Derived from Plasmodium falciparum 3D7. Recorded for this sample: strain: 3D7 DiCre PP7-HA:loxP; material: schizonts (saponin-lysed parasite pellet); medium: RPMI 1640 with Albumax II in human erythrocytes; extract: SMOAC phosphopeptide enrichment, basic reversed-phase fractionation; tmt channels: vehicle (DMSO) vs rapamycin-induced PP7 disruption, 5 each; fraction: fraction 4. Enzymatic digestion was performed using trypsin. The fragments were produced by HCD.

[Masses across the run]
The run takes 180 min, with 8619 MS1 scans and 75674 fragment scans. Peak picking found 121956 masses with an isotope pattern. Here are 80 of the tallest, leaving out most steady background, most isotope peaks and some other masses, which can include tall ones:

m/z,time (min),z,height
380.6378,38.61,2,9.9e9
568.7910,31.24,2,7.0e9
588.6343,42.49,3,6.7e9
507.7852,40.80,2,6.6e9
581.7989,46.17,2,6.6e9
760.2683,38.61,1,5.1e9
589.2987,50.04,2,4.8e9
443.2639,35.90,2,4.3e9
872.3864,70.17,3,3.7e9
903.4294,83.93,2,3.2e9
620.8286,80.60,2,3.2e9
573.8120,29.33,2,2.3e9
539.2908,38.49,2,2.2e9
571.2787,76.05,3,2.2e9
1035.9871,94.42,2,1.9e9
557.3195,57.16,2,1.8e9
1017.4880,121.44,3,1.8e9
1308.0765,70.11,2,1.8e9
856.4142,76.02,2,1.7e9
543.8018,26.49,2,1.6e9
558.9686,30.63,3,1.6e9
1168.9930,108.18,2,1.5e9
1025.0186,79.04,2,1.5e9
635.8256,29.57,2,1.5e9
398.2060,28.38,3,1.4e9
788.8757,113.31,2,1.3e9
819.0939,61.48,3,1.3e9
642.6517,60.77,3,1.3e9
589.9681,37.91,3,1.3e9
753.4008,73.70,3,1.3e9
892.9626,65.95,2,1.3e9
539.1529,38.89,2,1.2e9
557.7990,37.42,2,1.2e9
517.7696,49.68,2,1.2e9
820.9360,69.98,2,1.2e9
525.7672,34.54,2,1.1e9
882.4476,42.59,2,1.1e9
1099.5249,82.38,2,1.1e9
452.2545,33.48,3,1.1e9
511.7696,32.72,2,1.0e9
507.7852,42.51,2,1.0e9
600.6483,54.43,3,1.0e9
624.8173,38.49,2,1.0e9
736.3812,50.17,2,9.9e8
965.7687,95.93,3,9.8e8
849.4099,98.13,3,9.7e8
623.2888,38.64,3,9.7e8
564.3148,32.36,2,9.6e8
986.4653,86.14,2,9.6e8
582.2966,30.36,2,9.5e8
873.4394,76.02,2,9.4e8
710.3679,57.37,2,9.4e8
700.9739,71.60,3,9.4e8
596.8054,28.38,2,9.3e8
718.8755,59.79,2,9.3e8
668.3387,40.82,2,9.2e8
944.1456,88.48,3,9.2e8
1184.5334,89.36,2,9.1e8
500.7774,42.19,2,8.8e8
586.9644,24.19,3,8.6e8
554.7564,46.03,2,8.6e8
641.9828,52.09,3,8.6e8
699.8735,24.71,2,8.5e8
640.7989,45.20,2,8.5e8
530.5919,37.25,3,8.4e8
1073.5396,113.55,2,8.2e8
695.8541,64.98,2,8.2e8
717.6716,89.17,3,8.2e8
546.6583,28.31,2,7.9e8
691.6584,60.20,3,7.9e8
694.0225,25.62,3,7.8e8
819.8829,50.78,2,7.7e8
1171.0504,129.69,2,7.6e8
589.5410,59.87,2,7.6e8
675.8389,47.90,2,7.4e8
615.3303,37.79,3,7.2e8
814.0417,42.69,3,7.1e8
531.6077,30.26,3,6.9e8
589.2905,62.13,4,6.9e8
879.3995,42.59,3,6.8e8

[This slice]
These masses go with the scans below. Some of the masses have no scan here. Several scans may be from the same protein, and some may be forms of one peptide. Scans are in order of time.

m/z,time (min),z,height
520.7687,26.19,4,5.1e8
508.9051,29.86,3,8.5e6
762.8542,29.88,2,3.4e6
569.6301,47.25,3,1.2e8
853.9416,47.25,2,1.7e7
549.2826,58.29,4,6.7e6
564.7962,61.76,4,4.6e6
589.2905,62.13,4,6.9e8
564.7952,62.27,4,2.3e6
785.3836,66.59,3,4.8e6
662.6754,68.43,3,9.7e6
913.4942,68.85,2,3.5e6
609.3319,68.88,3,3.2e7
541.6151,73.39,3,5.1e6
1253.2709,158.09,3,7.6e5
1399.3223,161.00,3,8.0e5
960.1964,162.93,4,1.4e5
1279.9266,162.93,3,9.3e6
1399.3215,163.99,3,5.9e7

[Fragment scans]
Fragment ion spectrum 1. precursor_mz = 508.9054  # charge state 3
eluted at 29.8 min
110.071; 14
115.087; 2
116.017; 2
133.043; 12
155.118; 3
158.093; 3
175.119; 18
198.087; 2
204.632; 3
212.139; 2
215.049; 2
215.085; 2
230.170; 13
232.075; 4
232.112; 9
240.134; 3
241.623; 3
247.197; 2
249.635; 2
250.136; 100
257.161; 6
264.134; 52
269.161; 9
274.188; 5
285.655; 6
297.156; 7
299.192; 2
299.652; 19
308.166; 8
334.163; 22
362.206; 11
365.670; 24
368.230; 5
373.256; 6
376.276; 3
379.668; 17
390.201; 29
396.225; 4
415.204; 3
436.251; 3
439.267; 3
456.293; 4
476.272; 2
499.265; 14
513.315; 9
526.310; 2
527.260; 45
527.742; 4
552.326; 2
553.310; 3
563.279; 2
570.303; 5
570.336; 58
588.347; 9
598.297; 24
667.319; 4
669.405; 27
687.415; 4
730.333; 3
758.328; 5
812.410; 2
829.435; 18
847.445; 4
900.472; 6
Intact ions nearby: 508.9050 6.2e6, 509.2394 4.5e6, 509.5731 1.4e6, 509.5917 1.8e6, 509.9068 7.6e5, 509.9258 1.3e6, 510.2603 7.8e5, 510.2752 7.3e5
Ranking:
1) (tmt)-C(cam)HAC(cam)VGGT(ph)VVR: 99%
Source protein: RNA helicase (PF3D7_1468700, Q8IKF0)
Assignments: 175.12 -> y1, 274.19 -> y2, 373.26 -> y3, 390.20 -> b1, 527.26 -> b2, 264.13 -> b2^2+, 598.30 -> b3, 299.65 -> b3^2+, 758.33 -> b4, 379.67 -> b4^2+, 158.09 -> y1-NH3, 257.16 -> y2-NH3, 456.29 -> y4-H3PO4, 513.32 -> y5-H3PO4, 570.34 -> y6-H3PO4, 669.41 -> y7-H3PO4, 829.44 -> y8-H3PO4, 900.47 -> y9-H3PO4, 527.74 -> b8-H3PO4^2+, 362.21 -> a1, 499.27 -> a2, 570.30 -> a3, 730.33 -> a4, 232.08 -> int AC(cam), 110.07 -> imm. H, 133.04 -> imm. C(cam), 230.17 -> whole tag

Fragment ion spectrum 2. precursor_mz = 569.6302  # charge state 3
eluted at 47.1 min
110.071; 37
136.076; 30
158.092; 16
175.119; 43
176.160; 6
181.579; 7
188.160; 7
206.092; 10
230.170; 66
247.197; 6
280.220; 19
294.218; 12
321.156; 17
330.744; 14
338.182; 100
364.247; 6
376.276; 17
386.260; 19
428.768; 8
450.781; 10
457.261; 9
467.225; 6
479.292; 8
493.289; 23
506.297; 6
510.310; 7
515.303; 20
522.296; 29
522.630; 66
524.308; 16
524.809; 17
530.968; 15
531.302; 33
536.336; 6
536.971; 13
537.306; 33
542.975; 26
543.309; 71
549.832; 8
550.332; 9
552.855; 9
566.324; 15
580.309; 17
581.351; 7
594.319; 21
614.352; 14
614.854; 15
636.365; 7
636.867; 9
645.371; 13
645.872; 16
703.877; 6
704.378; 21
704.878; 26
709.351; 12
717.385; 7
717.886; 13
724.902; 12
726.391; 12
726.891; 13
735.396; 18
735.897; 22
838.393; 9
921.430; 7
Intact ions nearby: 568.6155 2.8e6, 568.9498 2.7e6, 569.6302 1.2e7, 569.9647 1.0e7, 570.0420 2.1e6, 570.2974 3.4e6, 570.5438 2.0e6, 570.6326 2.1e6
Ranking:
1) (tmt)-K(tmt)TT(ph)EEIEYR: 90%
2) (tmt)-K(tmt)T(ph)TEEIEYR: 5%
Source protein: Phospholipid-transporting ATPase (PF3D7_1219600, Q8I5L4)
Assignments, taking the likeliest candidate: 175.12 -> y1, 338.18 -> y2, 467.23 -> y3, 580.31 -> y4, 709.35 -> y5, 838.39 -> y6, 294.22 -> b1^2+, 158.09 -> y1-NH3, 321.16 -> y2-NH3, 921.43 -> y7-H3PO4, 386.26 -> b3-H3PO4^2+, 450.78 -> b4-H3PO4^2+, 515.30 -> b5-H3PO4^2+, 636.37 -> b7-H3PO4^2+, 536.97 -> p-H3PO4^3+, 136.08 -> imm. Y, 230.17 -> whole tag, 636.87 -> b7-H3PO4^2+ iso1

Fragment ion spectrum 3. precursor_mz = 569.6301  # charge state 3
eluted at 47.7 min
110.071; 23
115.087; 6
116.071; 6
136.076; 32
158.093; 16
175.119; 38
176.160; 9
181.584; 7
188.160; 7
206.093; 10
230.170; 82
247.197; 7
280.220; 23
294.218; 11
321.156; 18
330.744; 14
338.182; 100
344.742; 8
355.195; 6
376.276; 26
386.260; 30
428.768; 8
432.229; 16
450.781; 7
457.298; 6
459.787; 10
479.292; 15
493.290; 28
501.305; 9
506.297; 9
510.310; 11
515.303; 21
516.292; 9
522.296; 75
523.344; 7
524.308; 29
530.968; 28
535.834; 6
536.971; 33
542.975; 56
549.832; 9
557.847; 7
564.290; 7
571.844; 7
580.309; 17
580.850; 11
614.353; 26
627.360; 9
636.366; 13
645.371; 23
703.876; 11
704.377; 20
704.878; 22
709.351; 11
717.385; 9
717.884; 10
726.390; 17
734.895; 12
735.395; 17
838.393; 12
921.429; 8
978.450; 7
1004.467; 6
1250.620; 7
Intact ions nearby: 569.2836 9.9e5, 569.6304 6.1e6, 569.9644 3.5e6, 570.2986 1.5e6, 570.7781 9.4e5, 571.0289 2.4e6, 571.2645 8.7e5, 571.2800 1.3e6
Same precursor as scan 2. Shared peaks include scan 2's b1^2+, y1, y2, y4, y5 and y6.
Ranking:
1) (tmt)-K(tmt)TT(ph)EEIEYR: 98%
Source protein: Phospholipid-transporting ATPase (PF3D7_1219600, Q8I5L4)
Assignments: 175.12 -> y1, 338.18 -> y2, 580.31 -> y4, 709.35 -> y5, 838.39 -> y6, 294.22 -> b1^2+, 344.74 -> b2^2+, 564.29 -> b5^2+, 158.09 -> y1-NH3, 321.16 -> y2-NH3, 921.43 -> y7-H3PO4, 386.26 -> b3-H3PO4^2+, 450.78 -> b4-H3PO4^2+, 515.30 -> b5-H3PO4^2+, 571.84 -> b6-H3PO4^2+, 636.37 -> b7-H3PO4^2+, 536.97 -> p-H3PO4^3+, 136.08 -> imm. Y, 230.17 -> whole tag

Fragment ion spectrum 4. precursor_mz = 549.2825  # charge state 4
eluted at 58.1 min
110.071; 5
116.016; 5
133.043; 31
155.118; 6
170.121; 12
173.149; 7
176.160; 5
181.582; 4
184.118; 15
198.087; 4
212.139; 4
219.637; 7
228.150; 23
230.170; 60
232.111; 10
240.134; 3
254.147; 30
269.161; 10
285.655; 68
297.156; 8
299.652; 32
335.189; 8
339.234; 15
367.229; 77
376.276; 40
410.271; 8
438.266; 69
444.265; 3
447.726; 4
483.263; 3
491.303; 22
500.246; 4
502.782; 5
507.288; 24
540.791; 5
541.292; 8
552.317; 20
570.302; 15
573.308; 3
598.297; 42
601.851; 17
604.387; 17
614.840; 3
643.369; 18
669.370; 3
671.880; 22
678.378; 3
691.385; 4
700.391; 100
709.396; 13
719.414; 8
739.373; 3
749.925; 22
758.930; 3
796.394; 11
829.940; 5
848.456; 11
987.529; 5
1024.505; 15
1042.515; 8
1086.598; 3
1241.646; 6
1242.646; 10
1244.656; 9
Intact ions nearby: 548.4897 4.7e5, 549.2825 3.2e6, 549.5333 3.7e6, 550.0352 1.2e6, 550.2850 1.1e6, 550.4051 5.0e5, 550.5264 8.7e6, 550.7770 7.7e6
Ranking:
1) (tmt)-HAC(cam)VGGT(ph)VVREDIDK(tmt): 99%
Source protein: RNA helicase (PF3D7_1468700, Q8IKF0)
Assignments: 376.28 -> y1, 491.30 -> y2, 604.39 -> y3, 719.41 -> y4, 848.46 -> y5, 502.78 -> y6^2+, 552.32 -> y7^2+, 601.85 -> y8^2+, 367.23 -> b1, 184.12 -> b1^2+, 438.27 -> b2, 219.64 -> b2^2+, 598.30 -> b3, 299.65 -> b3^2+, 987.53 -> y6-NH3, 1086.60 -> y7-NH3, 643.37 -> y9-H3PO4^2+, 671.88 -> y10-H3PO4^2+, 700.39 -> y11-H3PO4^2+, 749.93 -> y12-H3PO4^2+, 829.94 -> y13-H3PO4^2+, 447.73 -> b7-H3PO4^2+, 339.23 -> a1, 410.27 -> a2, 570.30 -> a3, 500.25 -> int VRED, 110.07 -> imm. H, 133.04 -> imm. C(cam), 230.17 -> whole tag

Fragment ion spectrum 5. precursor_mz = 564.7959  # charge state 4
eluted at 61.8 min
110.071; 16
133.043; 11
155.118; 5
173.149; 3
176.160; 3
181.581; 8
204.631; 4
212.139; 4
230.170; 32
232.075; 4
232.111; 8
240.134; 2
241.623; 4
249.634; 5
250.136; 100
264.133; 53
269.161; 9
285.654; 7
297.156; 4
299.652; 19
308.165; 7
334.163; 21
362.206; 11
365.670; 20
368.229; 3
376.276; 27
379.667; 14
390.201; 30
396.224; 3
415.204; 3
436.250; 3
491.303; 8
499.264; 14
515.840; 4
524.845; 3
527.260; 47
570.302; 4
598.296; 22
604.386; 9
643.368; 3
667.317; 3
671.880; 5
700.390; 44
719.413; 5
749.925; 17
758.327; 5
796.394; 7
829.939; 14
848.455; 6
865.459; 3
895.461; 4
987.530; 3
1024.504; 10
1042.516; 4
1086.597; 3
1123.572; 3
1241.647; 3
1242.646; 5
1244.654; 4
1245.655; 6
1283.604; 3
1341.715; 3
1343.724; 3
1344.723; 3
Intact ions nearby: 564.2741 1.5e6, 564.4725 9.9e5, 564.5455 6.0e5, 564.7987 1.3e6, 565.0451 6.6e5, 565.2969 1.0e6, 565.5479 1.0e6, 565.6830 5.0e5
Relative to scan 4, the neutral mass is about 62.05 Da heavier. Recurring here: that scan's y1, y2, y3, y4 and y5.
Ranking:
1) (tmt)-C(cam)HAC(cam)VGGT(-h2o)VVREDIDK(tmt): 85%
Source protein: RNA helicase (PF3D7_1468700, Q8IKF0)
Assignments: 376.28 -> y1, 491.30 -> y2, 604.39 -> y3, 719.41 -> y4, 848.46 -> y5, 643.37 -> y9^2+, 671.88 -> y10^2+, 700.39 -> y11^2+, 749.93 -> y12^2+, 829.94 -> y13^2+, 865.46 -> y14^2+, 390.20 -> b1, 527.26 -> b2, 264.13 -> b2^2+, 598.30 -> b3, 299.65 -> b3^2+, 758.33 -> b4, 379.67 -> b4^2+, 987.53 -> y6-NH3, 1086.60 -> y7-NH3, 362.21 -> a1, 499.26 -> a2, 570.30 -> a3, 232.08 -> int AC(cam), 240.13 -> int GT(-h2o)V, 297.16 -> int VGGT(-h2o), 110.07 -> imm. H, 133.04 -> imm. C(cam), 230.17 -> whole tag

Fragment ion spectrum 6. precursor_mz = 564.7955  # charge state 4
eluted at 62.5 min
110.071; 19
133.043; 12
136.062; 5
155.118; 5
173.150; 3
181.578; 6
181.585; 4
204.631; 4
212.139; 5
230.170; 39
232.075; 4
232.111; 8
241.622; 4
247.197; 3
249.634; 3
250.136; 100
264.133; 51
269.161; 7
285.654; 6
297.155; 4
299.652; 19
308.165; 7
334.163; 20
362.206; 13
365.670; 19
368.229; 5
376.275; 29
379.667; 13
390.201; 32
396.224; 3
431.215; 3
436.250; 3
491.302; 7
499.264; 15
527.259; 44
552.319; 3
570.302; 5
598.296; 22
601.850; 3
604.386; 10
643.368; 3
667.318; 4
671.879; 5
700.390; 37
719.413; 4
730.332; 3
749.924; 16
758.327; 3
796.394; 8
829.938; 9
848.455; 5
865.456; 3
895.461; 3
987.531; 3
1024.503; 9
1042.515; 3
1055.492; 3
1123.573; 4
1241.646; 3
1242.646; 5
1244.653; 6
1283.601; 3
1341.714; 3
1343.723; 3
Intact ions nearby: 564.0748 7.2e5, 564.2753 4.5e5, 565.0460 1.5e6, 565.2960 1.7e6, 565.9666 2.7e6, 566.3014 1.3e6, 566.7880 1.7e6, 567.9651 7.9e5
Same precursor as scan 5. Recurring here: that scan's y4, y5, y9^2+, y10^2+, y11^2+, y12^2+, y13^2+ and y14^2+.
Ranking:
1) (tmt)-C(cam)HAC(cam)VGGT(-h2o)VVREDIDK(tmt): 90%
Source protein: RNA helicase (PF3D7_1468700, Q8IKF0)
Assignments: 376.28 -> y1, 491.30 -> y2, 604.39 -> y3, 719.41 -> y4, 848.46 -> y5, 552.32 -> y7^2+, 601.85 -> y8^2+, 643.37 -> y9^2+, 671.88 -> y10^2+, 700.39 -> y11^2+, 749.92 -> y12^2+, 829.94 -> y13^2+, 865.46 -> y14^2+, 390.20 -> b1, 527.26 -> b2, 264.13 -> b2^2+, 598.30 -> b3, 299.65 -> b3^2+, 758.33 -> b4, 379.67 -> b4^2+, 987.53 -> y6-NH3, 362.21 -> a1, 499.26 -> a2, 570.30 -> a3, 730.33 -> a4, 232.08 -> int AC(cam), 297.16 -> int VGGT(-h2o), 110.07 -> imm. H, 133.04 -> imm. C(cam), 230.17 -> whole tag

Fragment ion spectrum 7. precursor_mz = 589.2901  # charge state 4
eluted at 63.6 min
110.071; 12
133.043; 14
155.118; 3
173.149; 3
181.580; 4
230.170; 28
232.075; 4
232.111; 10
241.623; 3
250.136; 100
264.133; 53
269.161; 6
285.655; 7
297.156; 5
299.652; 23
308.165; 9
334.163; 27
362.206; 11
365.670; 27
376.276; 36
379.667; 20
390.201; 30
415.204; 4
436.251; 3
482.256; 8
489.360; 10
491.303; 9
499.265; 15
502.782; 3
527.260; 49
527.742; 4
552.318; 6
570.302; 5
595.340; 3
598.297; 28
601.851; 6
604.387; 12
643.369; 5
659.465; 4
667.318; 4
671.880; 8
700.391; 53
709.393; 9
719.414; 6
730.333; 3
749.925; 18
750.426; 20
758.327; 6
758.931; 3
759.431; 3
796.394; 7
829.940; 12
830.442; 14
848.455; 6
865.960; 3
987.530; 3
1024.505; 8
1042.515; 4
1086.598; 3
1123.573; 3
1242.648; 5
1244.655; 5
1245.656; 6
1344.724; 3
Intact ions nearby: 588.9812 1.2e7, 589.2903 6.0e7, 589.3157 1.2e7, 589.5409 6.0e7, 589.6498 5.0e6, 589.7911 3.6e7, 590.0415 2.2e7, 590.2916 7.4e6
Relative to scan 4, this peptide measures about 160.03 Da heavier. Shared peaks include scan 4's y1, y2, y3, y4, y5, y6^2+, y7^2+ and y8^2+. Moved by the same mass, divided by the ion's charge: scan 4's b1 to 527.26 (b2 here), b1^2+ to 264.13 (b2^2+ here), b2 to 598.30 (b3 here), b2^2+ to 299.65 (b3^2+ here), b3 to 758.33 (b4 here).
Ranking:
1) (tmt)-C(cam)HAC(cam)VGGT(ph)VVREDIDK(tmt): 99%
Source protein: RNA helicase (PF3D7_1468700, Q8IKF0)
Assignments: 376.28 -> y1, 491.30 -> y2, 604.39 -> y3, 719.41 -> y4, 848.46 -> y5, 502.78 -> y6^2+, 552.32 -> y7^2+, 601.85 -> y8^2+, 390.20 -> b1, 527.26 -> b2, 264.13 -> b2^2+, 598.30 -> b3, 299.65 -> b3^2+, 758.33 -> b4, 379.67 -> b4^2+, 830.44 -> y5-H2O, 987.53 -> y6-NH3, 1086.60 -> y7-NH3, 643.37 -> y9-H3PO4^2+, 671.88 -> y10-H3PO4^2+, 700.39 -> y11-H3PO4^2+, 749.93 -> y12-H3PO4^2+, 829.94 -> y13-H3PO4^2+, 527.74 -> b8-H3PO4^2+, 362.21 -> a1, 499.27 -> a2, 570.30 -> a3, 730.33 -> a4, 232.08 -> int AC(cam), 110.07 -> imm. H, 133.04 -> imm. C(cam), 230.17 -> whole tag, 750.43 -> y12-H3PO4^2+ iso1

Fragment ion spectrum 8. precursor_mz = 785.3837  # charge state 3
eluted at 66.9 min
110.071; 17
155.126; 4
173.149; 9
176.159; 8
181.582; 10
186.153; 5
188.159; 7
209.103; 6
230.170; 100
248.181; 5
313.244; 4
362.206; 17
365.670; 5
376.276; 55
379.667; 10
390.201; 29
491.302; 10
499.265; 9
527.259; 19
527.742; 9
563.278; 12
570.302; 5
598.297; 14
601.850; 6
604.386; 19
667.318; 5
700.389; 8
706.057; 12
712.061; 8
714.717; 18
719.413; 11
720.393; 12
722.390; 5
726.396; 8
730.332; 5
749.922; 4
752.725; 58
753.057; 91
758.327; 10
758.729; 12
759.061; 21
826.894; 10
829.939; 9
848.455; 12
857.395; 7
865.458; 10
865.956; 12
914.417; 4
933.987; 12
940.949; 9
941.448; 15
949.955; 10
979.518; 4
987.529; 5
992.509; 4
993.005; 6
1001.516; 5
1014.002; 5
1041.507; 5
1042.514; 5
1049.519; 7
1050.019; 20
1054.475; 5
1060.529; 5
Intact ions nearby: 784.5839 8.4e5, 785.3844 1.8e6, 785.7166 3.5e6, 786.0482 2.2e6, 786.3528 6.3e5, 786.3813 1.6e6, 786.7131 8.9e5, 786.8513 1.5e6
Same neutral mass as scan 7, at another charge, but 3 min later. Recurring here: scan 7's b4, b4^2+, y1, y2, y3, y4, y5 and y8^2+.
Ranking:
1) (tmt)-C(cam)HAC(cam)VGGT(ph)VVREDIDK(tmt): 99%
Source protein: RNA helicase (PF3D7_1468700, Q8IKF0)
Assignments: 376.28 -> y1, 491.30 -> y2, 604.39 -> y3, 719.41 -> y4, 848.46 -> y5, 601.85 -> y8^2+, 390.20 -> b1, 527.26 -> b2, 598.30 -> b3, 758.33 -> b4, 379.67 -> b4^2+, 857.40 -> b5, 914.42 -> b6, 987.53 -> y6-NH3, 700.39 -> y11-H3PO4^2+, 749.92 -> y12-H3PO4^2+, 829.94 -> y13-H3PO4^2+, 865.46 -> y14-H3PO4^2+, 933.99 -> y15-H3PO4^2+, 1054.48 -> b8-H3PO4, 527.74 -> b8-H3PO4^2+, 826.89 -> b13-H3PO4^2+, 940.95 -> b15-H3PO4^2+, 362.21 -> a1, 499.27 -> a2, 570.30 -> a3, 730.33 -> a4, 752.73 -> p-H3PO4^3+, 209.10 -> int HA, 110.07 -> imm. H, 230.17 -> whole tag, 753.06 -> p-H3PO4^3+ iso1, 865.96 -> y14-H3PO4^2+ iso1, 941.45 -> b15-H3PO4^2+ iso1

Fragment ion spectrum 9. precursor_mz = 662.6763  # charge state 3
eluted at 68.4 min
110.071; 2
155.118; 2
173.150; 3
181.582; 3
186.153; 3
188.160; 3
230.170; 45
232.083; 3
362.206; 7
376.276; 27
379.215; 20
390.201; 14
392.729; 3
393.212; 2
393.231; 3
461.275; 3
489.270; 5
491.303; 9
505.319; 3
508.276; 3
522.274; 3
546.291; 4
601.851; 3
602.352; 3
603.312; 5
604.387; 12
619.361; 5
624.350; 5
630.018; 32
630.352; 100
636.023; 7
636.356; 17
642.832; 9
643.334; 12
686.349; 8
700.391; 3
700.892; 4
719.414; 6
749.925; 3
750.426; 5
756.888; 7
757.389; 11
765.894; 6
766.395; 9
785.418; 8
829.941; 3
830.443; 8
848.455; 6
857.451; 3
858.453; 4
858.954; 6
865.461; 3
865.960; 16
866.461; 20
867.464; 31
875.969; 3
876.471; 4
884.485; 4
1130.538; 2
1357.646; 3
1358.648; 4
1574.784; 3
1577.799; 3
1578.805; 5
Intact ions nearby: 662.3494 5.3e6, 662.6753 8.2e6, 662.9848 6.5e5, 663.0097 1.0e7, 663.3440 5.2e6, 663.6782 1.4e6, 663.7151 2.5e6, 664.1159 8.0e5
Relative to scan 4, the neutral mass is about 208.09 Da lighter. Shared peaks include scan 4's y1, y2, y3, y4, y5 and y8^2+. Moved by the same mass: scan 4's b3 to 390.20 (b1 here).
Ranking:
1) (tmt)-C(cam)VGGT(ph)VVREDIDK(tmt): 99%
Source protein: RNA helicase (PF3D7_1468700, Q8IKF0)
Assignments: 376.28 -> y1, 491.30 -> y2, 604.39 -> y3, 719.41 -> y4, 848.46 -> y5, 601.85 -> y8^2+, 390.20 -> b1, 489.27 -> b2, 546.29 -> b3, 603.31 -> b4, 830.44 -> y5-H2O, 700.39 -> y11-H3PO4^2+, 1578.81 -> y12-H2O, 749.93 -> y12-H3PO4^2+, 686.35 -> b5-H3PO4, 785.42 -> b6-H3PO4, 884.49 -> b7-H3PO4, 642.83 -> b10-H3PO4^2+, 756.89 -> b12-H3PO4^2+, 362.21 -> a1, 461.28 -> a2, 630.02 -> p-H3PO4^3+, 230.17 -> whole tag, 602.35 -> y8^2+ iso1, 643.33 -> b10-H3PO4^2+ iso1, 700.89 -> y11-H3PO4^2+ iso1, 750.43 -> y12-H3PO4^2+ iso1, 757.39 -> b12-H3PO4^2+ iso1

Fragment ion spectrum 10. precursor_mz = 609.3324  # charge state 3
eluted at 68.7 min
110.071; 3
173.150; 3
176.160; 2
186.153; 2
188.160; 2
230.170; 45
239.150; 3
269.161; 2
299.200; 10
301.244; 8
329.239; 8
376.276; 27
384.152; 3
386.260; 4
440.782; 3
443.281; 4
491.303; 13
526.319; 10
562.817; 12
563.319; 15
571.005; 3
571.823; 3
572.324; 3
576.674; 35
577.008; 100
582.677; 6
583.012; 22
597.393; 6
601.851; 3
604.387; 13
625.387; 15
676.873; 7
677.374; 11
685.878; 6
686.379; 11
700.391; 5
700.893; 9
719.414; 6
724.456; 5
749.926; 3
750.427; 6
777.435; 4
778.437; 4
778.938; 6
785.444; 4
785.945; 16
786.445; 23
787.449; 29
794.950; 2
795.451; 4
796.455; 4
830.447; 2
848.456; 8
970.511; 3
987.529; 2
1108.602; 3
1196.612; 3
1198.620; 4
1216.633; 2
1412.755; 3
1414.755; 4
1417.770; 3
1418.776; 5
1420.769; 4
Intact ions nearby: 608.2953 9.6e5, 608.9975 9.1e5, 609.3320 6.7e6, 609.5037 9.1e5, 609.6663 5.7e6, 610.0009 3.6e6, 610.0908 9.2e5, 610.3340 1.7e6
Relative to scan 9, this peptide measures about 160.03 Da lighter. The peaks in common include scan 9's y1, y2, y3, y4, y5 and y8^2+. Shifted by that mass: scan 9's b2 to 329.24 (b1 here), b3 to 386.26 (b2 here), b4 to 443.28 (b3 here).
Ranking:
1) (tmt)-VGGT(ph)VVREDIDK(tmt): 99%
Source protein: RNA helicase (PF3D7_1468700, Q8IKF0)
Assignments: 376.28 -> y1, 491.30 -> y2, 604.39 -> y3, 719.41 -> y4, 848.46 -> y5, 601.85 -> y8^2+, 329.24 -> b1, 386.26 -> b2, 443.28 -> b3, 830.45 -> y5-H2O, 987.53 -> y6-NH3, 700.39 -> y11-H3PO4^2+, 526.32 -> b4-H3PO4, 625.39 -> b5-H3PO4, 724.46 -> b6-H3PO4, 440.78 -> b7-H3PO4^2+, 562.82 -> b9-H3PO4^2+, 676.87 -> b11-H3PO4^2+, 301.24 -> a1, 576.67 -> p-H3PO4^3+, 230.17 -> whole tag, 563.32 -> b9-H3PO4^2+ iso1, 677.37 -> b11-H3PO4^2+ iso1

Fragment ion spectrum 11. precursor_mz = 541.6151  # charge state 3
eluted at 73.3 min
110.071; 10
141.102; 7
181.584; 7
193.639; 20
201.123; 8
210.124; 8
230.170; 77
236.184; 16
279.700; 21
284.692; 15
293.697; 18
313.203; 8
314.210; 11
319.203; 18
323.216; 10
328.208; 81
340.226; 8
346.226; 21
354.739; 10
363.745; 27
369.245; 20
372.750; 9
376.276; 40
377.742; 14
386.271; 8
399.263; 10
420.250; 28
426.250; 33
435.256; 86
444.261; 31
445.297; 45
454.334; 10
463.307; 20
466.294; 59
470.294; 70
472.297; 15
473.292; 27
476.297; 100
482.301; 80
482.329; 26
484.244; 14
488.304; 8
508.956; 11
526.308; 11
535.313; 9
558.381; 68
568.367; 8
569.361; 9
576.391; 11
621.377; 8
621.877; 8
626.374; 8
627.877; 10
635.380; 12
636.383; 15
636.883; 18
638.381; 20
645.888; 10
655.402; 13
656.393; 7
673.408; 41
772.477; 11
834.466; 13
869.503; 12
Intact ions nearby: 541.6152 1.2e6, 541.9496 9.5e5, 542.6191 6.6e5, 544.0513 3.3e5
Ranking:
1) (tmt)-RLSS(ph)VDLS(ph)K(tmt): 80%
2) (tmt)-RLS(ph)SVDLS(ph)K(tmt): 20%
Source protein: Phospholipid-transporting ATPase (PF3D7_1219600, Q8I5L4)
Assignments, taking the likeliest candidate: 376.28 -> y1, 386.27 -> b1, 193.64 -> b1^2+, 293.70 -> b3^2+, 484.24 -> b6^2+, 445.30 -> y2-H3PO4, 558.38 -> y3-H3PO4, 673.41 -> y4-H3PO4, 772.48 -> y5-H3PO4, 482.33 -> b2-NH3, 569.36 -> b3-NH3, 284.69 -> b3-H2O^2+, 655.40 -> b4-H3PO4, 328.21 -> b4-H3PO4^2+, 377.74 -> b5-H3PO4^2+, 869.50 -> b6-H3PO4, 435.26 -> b6-H3PO4^2+, 508.96 -> p-H3PO4^3+, 230.17 -> whole tag

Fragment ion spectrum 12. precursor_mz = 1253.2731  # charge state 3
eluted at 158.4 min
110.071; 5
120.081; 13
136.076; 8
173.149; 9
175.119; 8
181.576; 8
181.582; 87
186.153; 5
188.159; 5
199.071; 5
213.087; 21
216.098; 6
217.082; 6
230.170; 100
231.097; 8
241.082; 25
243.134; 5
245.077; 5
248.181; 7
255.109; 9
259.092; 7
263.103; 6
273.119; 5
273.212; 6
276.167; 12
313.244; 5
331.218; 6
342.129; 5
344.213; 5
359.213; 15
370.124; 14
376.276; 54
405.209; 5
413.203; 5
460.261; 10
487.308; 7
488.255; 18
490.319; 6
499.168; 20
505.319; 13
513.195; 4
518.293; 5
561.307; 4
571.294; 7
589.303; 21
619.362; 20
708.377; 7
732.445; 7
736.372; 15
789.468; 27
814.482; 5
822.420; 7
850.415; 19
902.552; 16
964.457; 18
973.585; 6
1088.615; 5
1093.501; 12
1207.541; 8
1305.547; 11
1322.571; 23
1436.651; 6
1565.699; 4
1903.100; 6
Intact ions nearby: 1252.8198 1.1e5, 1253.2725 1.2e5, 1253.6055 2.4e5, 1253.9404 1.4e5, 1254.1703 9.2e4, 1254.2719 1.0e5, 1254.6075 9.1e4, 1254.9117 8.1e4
Ranking:
1) (tmt)-EETFNNENDIEGNTEEIVDTFDALGLNEK(tmt): 99%
Source protein: RNA helicase (PF3D7_1468700, Q8IKF0)
Assignments: 376.28 -> y1, 505.32 -> y2, 619.36 -> y3, 732.45 -> y4, 789.47 -> y5, 902.55 -> y6, 973.59 -> y7, 1088.62 -> y8, 359.21 -> b1, 488.26 -> b2, 589.30 -> b3, 736.37 -> b4, 850.42 -> b5, 964.46 -> b6, 1093.50 -> b7, 1207.54 -> b8, 1322.57 -> b9, 487.31 -> y2-H2O, 571.29 -> b3-H2O, 1305.55 -> b9-NH3, 331.22 -> a1, 460.26 -> a2, 561.31 -> a3, 708.38 -> a4, 822.42 -> a5, 199.07 -> int DT-H2O, 213.09 -> int ET-H2O, 216.10 -> int NT, 217.08 -> int DT, 231.10 -> int ET, 241.08 -> int EE-H2O, 243.13 -> int IE, 255.11 -> int GNT-H2O, 259.09 -> int EE, 263.10 -> int FD, 273.12 -> int GNT, 120.08 -> imm. F, 230.17 -> whole tag

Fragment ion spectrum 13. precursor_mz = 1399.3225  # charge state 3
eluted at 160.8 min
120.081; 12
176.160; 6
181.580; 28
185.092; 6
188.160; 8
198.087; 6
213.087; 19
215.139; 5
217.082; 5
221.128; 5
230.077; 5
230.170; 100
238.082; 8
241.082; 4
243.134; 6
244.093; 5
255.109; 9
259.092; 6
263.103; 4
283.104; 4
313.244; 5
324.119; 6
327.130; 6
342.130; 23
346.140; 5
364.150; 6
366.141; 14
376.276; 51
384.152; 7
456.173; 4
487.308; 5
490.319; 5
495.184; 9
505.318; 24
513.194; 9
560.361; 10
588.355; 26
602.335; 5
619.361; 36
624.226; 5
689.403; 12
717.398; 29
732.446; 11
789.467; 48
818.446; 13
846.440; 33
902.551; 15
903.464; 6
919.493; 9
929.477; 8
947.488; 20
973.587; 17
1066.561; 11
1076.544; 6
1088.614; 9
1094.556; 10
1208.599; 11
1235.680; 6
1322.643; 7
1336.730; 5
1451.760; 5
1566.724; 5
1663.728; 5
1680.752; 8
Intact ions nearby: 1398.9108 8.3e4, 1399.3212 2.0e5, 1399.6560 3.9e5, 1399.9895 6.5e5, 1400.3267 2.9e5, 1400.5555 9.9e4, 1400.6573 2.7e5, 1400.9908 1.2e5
Relative to scan 12, the neutral mass is about 438.15 Da heavier. Shared peaks include scan 12's y1, y2, y3, y4, y5, y6, y7 and y8.
Ranking:
1) (ac)-STK(tmt)EETFNNENDIEGNT(ph)EEIVDTFDALGLNEK(tmt): 98%
Source protein: RNA helicase (PF3D7_1468700, Q8IKF0)
Assignments: 376.28 -> y1, 505.32 -> y2, 619.36 -> y3, 732.45 -> y4, 789.47 -> y5, 902.55 -> y6, 973.59 -> y7, 1088.61 -> y8, 1235.68 -> y9, 1336.73 -> y10, 1451.76 -> y11, 588.36 -> b3, 717.40 -> b4, 846.44 -> b5, 947.49 -> b6, 1094.56 -> b7, 1208.60 -> b8, 1322.64 -> b9, 1680.75 -> b12, 487.31 -> y2-H2O, 602.34 -> y3-NH3, 213.09 -> b2-H2O, 929.48 -> b6-H2O, 1076.54 -> b7-H2O, 1663.73 -> b12-NH3, 560.36 -> a3, 689.40 -> a4, 818.45 -> a5, 919.49 -> a6, 1066.56 -> a7, 215.14 -> int IE-CO, 217.08 -> int DT, 230.08 -> int ND, 241.08 -> int EE-H2O, 243.13 -> int IE, 244.09 -> int NE, 259.09 -> int EE, 263.10 -> int FD, 346.14 -> int DTF-H2O, 364.15 -> int DTF, 120.08 -> imm. F, 230.17 -> whole tag

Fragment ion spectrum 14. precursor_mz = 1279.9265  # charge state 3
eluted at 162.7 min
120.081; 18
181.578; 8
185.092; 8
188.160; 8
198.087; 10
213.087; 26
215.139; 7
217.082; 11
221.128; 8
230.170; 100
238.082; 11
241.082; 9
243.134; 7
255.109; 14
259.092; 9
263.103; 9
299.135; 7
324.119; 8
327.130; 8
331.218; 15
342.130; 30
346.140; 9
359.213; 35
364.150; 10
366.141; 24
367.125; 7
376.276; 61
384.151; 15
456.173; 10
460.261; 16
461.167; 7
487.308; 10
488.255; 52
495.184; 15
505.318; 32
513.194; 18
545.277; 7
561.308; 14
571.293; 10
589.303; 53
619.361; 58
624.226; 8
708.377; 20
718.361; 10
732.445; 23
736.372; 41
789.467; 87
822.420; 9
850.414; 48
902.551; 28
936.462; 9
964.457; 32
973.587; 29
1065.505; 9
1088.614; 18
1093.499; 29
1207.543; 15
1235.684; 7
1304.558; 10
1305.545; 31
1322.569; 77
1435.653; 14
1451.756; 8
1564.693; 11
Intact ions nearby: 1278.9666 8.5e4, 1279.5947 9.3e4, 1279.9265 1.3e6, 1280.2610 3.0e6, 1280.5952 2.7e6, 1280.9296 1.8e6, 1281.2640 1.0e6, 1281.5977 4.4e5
Compared with scan 12, the neutral mass is about 79.96 Da heavier. Shared peaks include that scan's y1, y2, y3, y4, y5, y6, y7 and y8.
Ranking:
1) (tmt)-EETFNNENDIEGNT(ph)EEIVDTFDALGLNEK(tmt): 90%
2) (tmt)-EETFNNENDIEGNTEEIVDT(ph)FDALGLNEK(tmt): 5%
Source protein: RNA helicase (PF3D7_1468700, Q8IKF0)
Assignments, taking the likeliest candidate: 376.28 -> y1, 505.32 -> y2, 619.36 -> y3, 732.45 -> y4, 789.47 -> y5, 902.55 -> y6, 973.59 -> y7, 1088.61 -> y8, 1235.68 -> y9, 1451.76 -> y11, 359.21 -> b1, 488.26 -> b2, 589.30 -> b3, 736.37 -> b4, 850.41 -> b5, 964.46 -> b6, 1093.50 -> b7, 1207.54 -> b8, 1322.57 -> b9, 1435.65 -> b10, 1564.69 -> b11, 487.31 -> y2-H2O, 571.29 -> b3-H2O, 718.36 -> b4-H2O, 1304.56 -> b9-H2O, 1305.55 -> b9-NH3, 331.22 -> a1, 460.26 -> a2, 561.31 -> a3, 708.38 -> a4, 822.42 -> a5, 936.46 -> a6, 1065.51 -> a7, 215.14 -> int IE-CO, 217.08 -> int DT, 241.08 -> int EE-H2O, 243.13 -> int IE, 259.09 -> int EE, 263.10 -> int FD, 346.14 -> int DTF-H2O, 364.15 -> int DTF, 120.08 -> imm. F, 230.17 -> whole tag

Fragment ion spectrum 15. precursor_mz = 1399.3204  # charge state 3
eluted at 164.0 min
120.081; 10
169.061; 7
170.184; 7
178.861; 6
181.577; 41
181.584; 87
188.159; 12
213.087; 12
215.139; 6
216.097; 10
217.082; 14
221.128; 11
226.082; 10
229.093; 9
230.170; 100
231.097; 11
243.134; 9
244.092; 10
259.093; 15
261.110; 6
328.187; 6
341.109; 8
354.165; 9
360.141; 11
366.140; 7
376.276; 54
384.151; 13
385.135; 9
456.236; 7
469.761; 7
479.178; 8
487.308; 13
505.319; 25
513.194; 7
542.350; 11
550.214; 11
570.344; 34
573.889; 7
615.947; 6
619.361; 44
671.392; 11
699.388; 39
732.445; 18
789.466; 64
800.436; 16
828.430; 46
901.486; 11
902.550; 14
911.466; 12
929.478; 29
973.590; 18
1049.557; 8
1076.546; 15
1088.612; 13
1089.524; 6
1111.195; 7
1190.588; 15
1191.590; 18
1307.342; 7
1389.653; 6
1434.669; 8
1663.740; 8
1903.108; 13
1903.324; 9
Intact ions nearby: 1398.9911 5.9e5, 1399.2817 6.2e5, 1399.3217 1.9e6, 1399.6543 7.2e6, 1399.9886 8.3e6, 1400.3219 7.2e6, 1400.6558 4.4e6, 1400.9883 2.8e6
Ranking:
1) (ac)-ST(ph)K(tmt)EETFNNENDIEGNTEEIVDTFDALGLNEK(tmt): 35%
2) (ac)-S(ph)TK(tmt)EETFNNENDIEGNTEEIVDTFDALGLNEK(tmt): 30%
3) (ac)-STK(tmt)EET(ph)FNNENDIEGNTEEIVDTFDALGLNEK(tmt): 20%
Source protein: RNA helicase (PF3D7_1468700, Q8IKF0)
Assignments, taking the likeliest candidate: 376.28 -> y1, 505.32 -> y2, 619.36 -> y3, 732.45 -> y4, 789.47 -> y5, 902.55 -> y6, 973.59 -> y7, 1088.61 -> y8, 487.31 -> y2-H2O, 213.09 -> b2-H3PO4, 570.34 -> b3-H3PO4, 699.39 -> b4-H3PO4, 828.43 -> b5-H3PO4, 929.48 -> b6-H3PO4, 1076.55 -> b7-H3PO4, 1190.59 -> b8-H3PO4, 215.14 -> int IE-CO, 216.10 -> int NT, 217.08 -> int DT, 226.08 -> int NE-H2O, 229.09 -> int NN, 231.10 -> int ET, 243.13 -> int IE, 244.09 -> int NE, 259.09 -> int EE, 328.19 -> int IVD, 360.14 -> int EET, 479.18 -> int DTFD, 120.08 -> imm. F, 230.17 -> whole tag, 1191.59 -> b8-H3PO4 iso1

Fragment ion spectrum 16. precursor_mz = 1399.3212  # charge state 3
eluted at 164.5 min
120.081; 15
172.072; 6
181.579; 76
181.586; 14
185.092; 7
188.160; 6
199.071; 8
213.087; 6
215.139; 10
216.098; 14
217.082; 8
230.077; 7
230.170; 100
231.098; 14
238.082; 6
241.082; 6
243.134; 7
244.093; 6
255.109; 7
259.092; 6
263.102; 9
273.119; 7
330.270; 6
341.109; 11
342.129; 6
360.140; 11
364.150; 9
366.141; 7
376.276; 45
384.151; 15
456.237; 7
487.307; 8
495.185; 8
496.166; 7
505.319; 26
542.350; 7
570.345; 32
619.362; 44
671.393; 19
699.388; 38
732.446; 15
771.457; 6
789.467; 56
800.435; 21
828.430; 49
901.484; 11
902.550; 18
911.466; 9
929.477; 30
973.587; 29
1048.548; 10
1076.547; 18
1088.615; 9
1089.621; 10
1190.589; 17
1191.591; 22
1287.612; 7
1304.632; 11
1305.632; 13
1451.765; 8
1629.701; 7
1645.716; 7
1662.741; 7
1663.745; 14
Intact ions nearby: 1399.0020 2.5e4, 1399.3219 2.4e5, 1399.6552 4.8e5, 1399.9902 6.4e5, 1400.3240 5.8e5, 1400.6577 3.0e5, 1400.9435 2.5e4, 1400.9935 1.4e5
Ranking:
1) (ac)-S(ph)TK(tmt)EETFNNENDIEGNTEEIVDTFDALGLNEK(tmt): 35%
2) (ac)-STK(tmt)EET(ph)FNNENDIEGNTEEIVDTFDALGLNEK(tmt): 35%
3) (ac)-ST(ph)K(tmt)EETFNNENDIEGNTEEIVDTFDALGLNEK(tmt): 30%
Source protein: RNA helicase (PF3D7_1468700, Q8IKF0)
Assignments, taking the likeliest candidate: 376.28 -> y1, 505.32 -> y2, 619.36 -> y3, 732.45 -> y4, 789.47 -> y5, 902.55 -> y6, 973.59 -> y7, 1088.62 -> y8, 1451.77 -> y11, 487.31 -> y2-H2O, 771.46 -> y5-H2O, 213.09 -> b2-H3PO4, 570.35 -> b3-H3PO4, 699.39 -> b4-H3PO4, 828.43 -> b5-H3PO4, 929.48 -> b6-H3PO4, 1076.55 -> b7-H3PO4, 1190.59 -> b8-H3PO4, 1304.63 -> b9-H3PO4, 1662.74 -> b12-H3PO4, 172.07 -> int GN, 199.07 -> int DT-H2O, 215.14 -> int IE-CO, 216.10 -> int NT, 217.08 -> int DT, 230.08 -> int ND, 231.10 -> int ET, 241.08 -> int EE-H2O, 243.13 -> int IE, 244.09 -> int NE, 255.11 -> int GNT-H2O, 259.09 -> int EE, 263.10 -> int FD, 273.12 -> int GNT, 342.13 -> int EET-H2O, 360.14 -> int EET, 364.15 -> int DTF, 120.08 -> imm. F, 230.17 -> whole tag, 1089.62 -> y8 iso1, 1191.59 -> b8-H3PO4 iso1, 1305.63 -> b9-H3PO4 iso1, 1663.75 -> b12-H3PO4 iso1

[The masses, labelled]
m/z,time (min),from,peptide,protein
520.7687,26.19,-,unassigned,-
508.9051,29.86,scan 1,(tmt)-C(cam)HAC(cam)VGGT(ph)VVR,RNA helicase (Q8IKF0)
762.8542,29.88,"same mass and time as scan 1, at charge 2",(tmt)-C(cam)HAC(cam)VGGT(ph)VVR,RNA helicase (Q8IKF0)
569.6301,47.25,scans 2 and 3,(tmt)-K(tmt)TT(ph)EEIEYR,Phospholipid-transporting ATPase (Q8I5L4)
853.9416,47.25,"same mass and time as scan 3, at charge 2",(tmt)-K(tmt)TT(ph)EEIEYR,Phospholipid-transporting ATPase (Q8I5L4)
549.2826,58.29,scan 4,(tmt)-HAC(cam)VGGT(ph)VVREDIDK(tmt),RNA helicase (Q8IKF0)
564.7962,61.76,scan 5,(tmt)-C(cam)HAC(cam)VGGT(-h2o)VVREDIDK(tmt),RNA helicase (Q8IKF0)
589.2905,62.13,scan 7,(tmt)-C(cam)HAC(cam)VGGT(ph)VVREDIDK(tmt),RNA helicase (Q8IKF0)
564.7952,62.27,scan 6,(tmt)-C(cam)HAC(cam)VGGT(-h2o)VVREDIDK(tmt),RNA helicase (Q8IKF0)
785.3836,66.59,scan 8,(tmt)-C(cam)HAC(cam)VGGT(ph)VVREDIDK(tmt),RNA helicase (Q8IKF0)
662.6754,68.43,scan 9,(tmt)-C(cam)VGGT(ph)VVREDIDK(tmt),RNA helicase (Q8IKF0)
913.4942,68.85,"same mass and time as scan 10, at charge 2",(tmt)-VGGT(ph)VVREDIDK(tmt),RNA helicase (Q8IKF0)
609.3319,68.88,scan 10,(tmt)-VGGT(ph)VVREDIDK(tmt),RNA helicase (Q8IKF0)
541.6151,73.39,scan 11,(tmt)-RLSS(ph)VDLS(ph)K(tmt) (site uncertain),Phospholipid-transporting ATPase (Q8I5L4)
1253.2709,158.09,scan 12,(tmt)-EETFNNENDIEGNTEEIVDTFDALGLNEK(tmt),RNA helicase (Q8IKF0)
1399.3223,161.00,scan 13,(ac)-STK(tmt)EETFNNENDIEGNT(ph)EEIVDTFDALGLNEK(tmt),RNA helicase (Q8IKF0)
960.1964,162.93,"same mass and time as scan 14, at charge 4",(tmt)-EETFNNENDIEGNT(ph)EEIVDTFDALGLNEK(tmt) (site uncertain),RNA helicase (Q8IKF0)
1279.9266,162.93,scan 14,(tmt)-EETFNNENDIEGNT(ph)EEIVDTFDALGLNEK(tmt) (site uncertain),RNA helicase (Q8IKF0)
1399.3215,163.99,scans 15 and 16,(ac)-ST(ph)K(tmt)EETFNNENDIEGNTEEIVDTFDALGLNEK(tmt) (site uncertain),RNA helicase (Q8IKF0)

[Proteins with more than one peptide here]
- Scans 1, 4, 5, 6, 7, 8, 9, 10, 12, 13, 14, 15 and 16: 7 peptides of RNA helicase (PF3D7_1468700, Q8IKF0). These scans cover residues 2-33 and 122-137 of its 398 residues.
- Scans 2, 3 and 11: 2 peptides of Phospholipid-transporting ATPase (PF3D7_1219600, Q8I5L4). These scans cover residues 311-319 and 322-330 of its 1555 residues.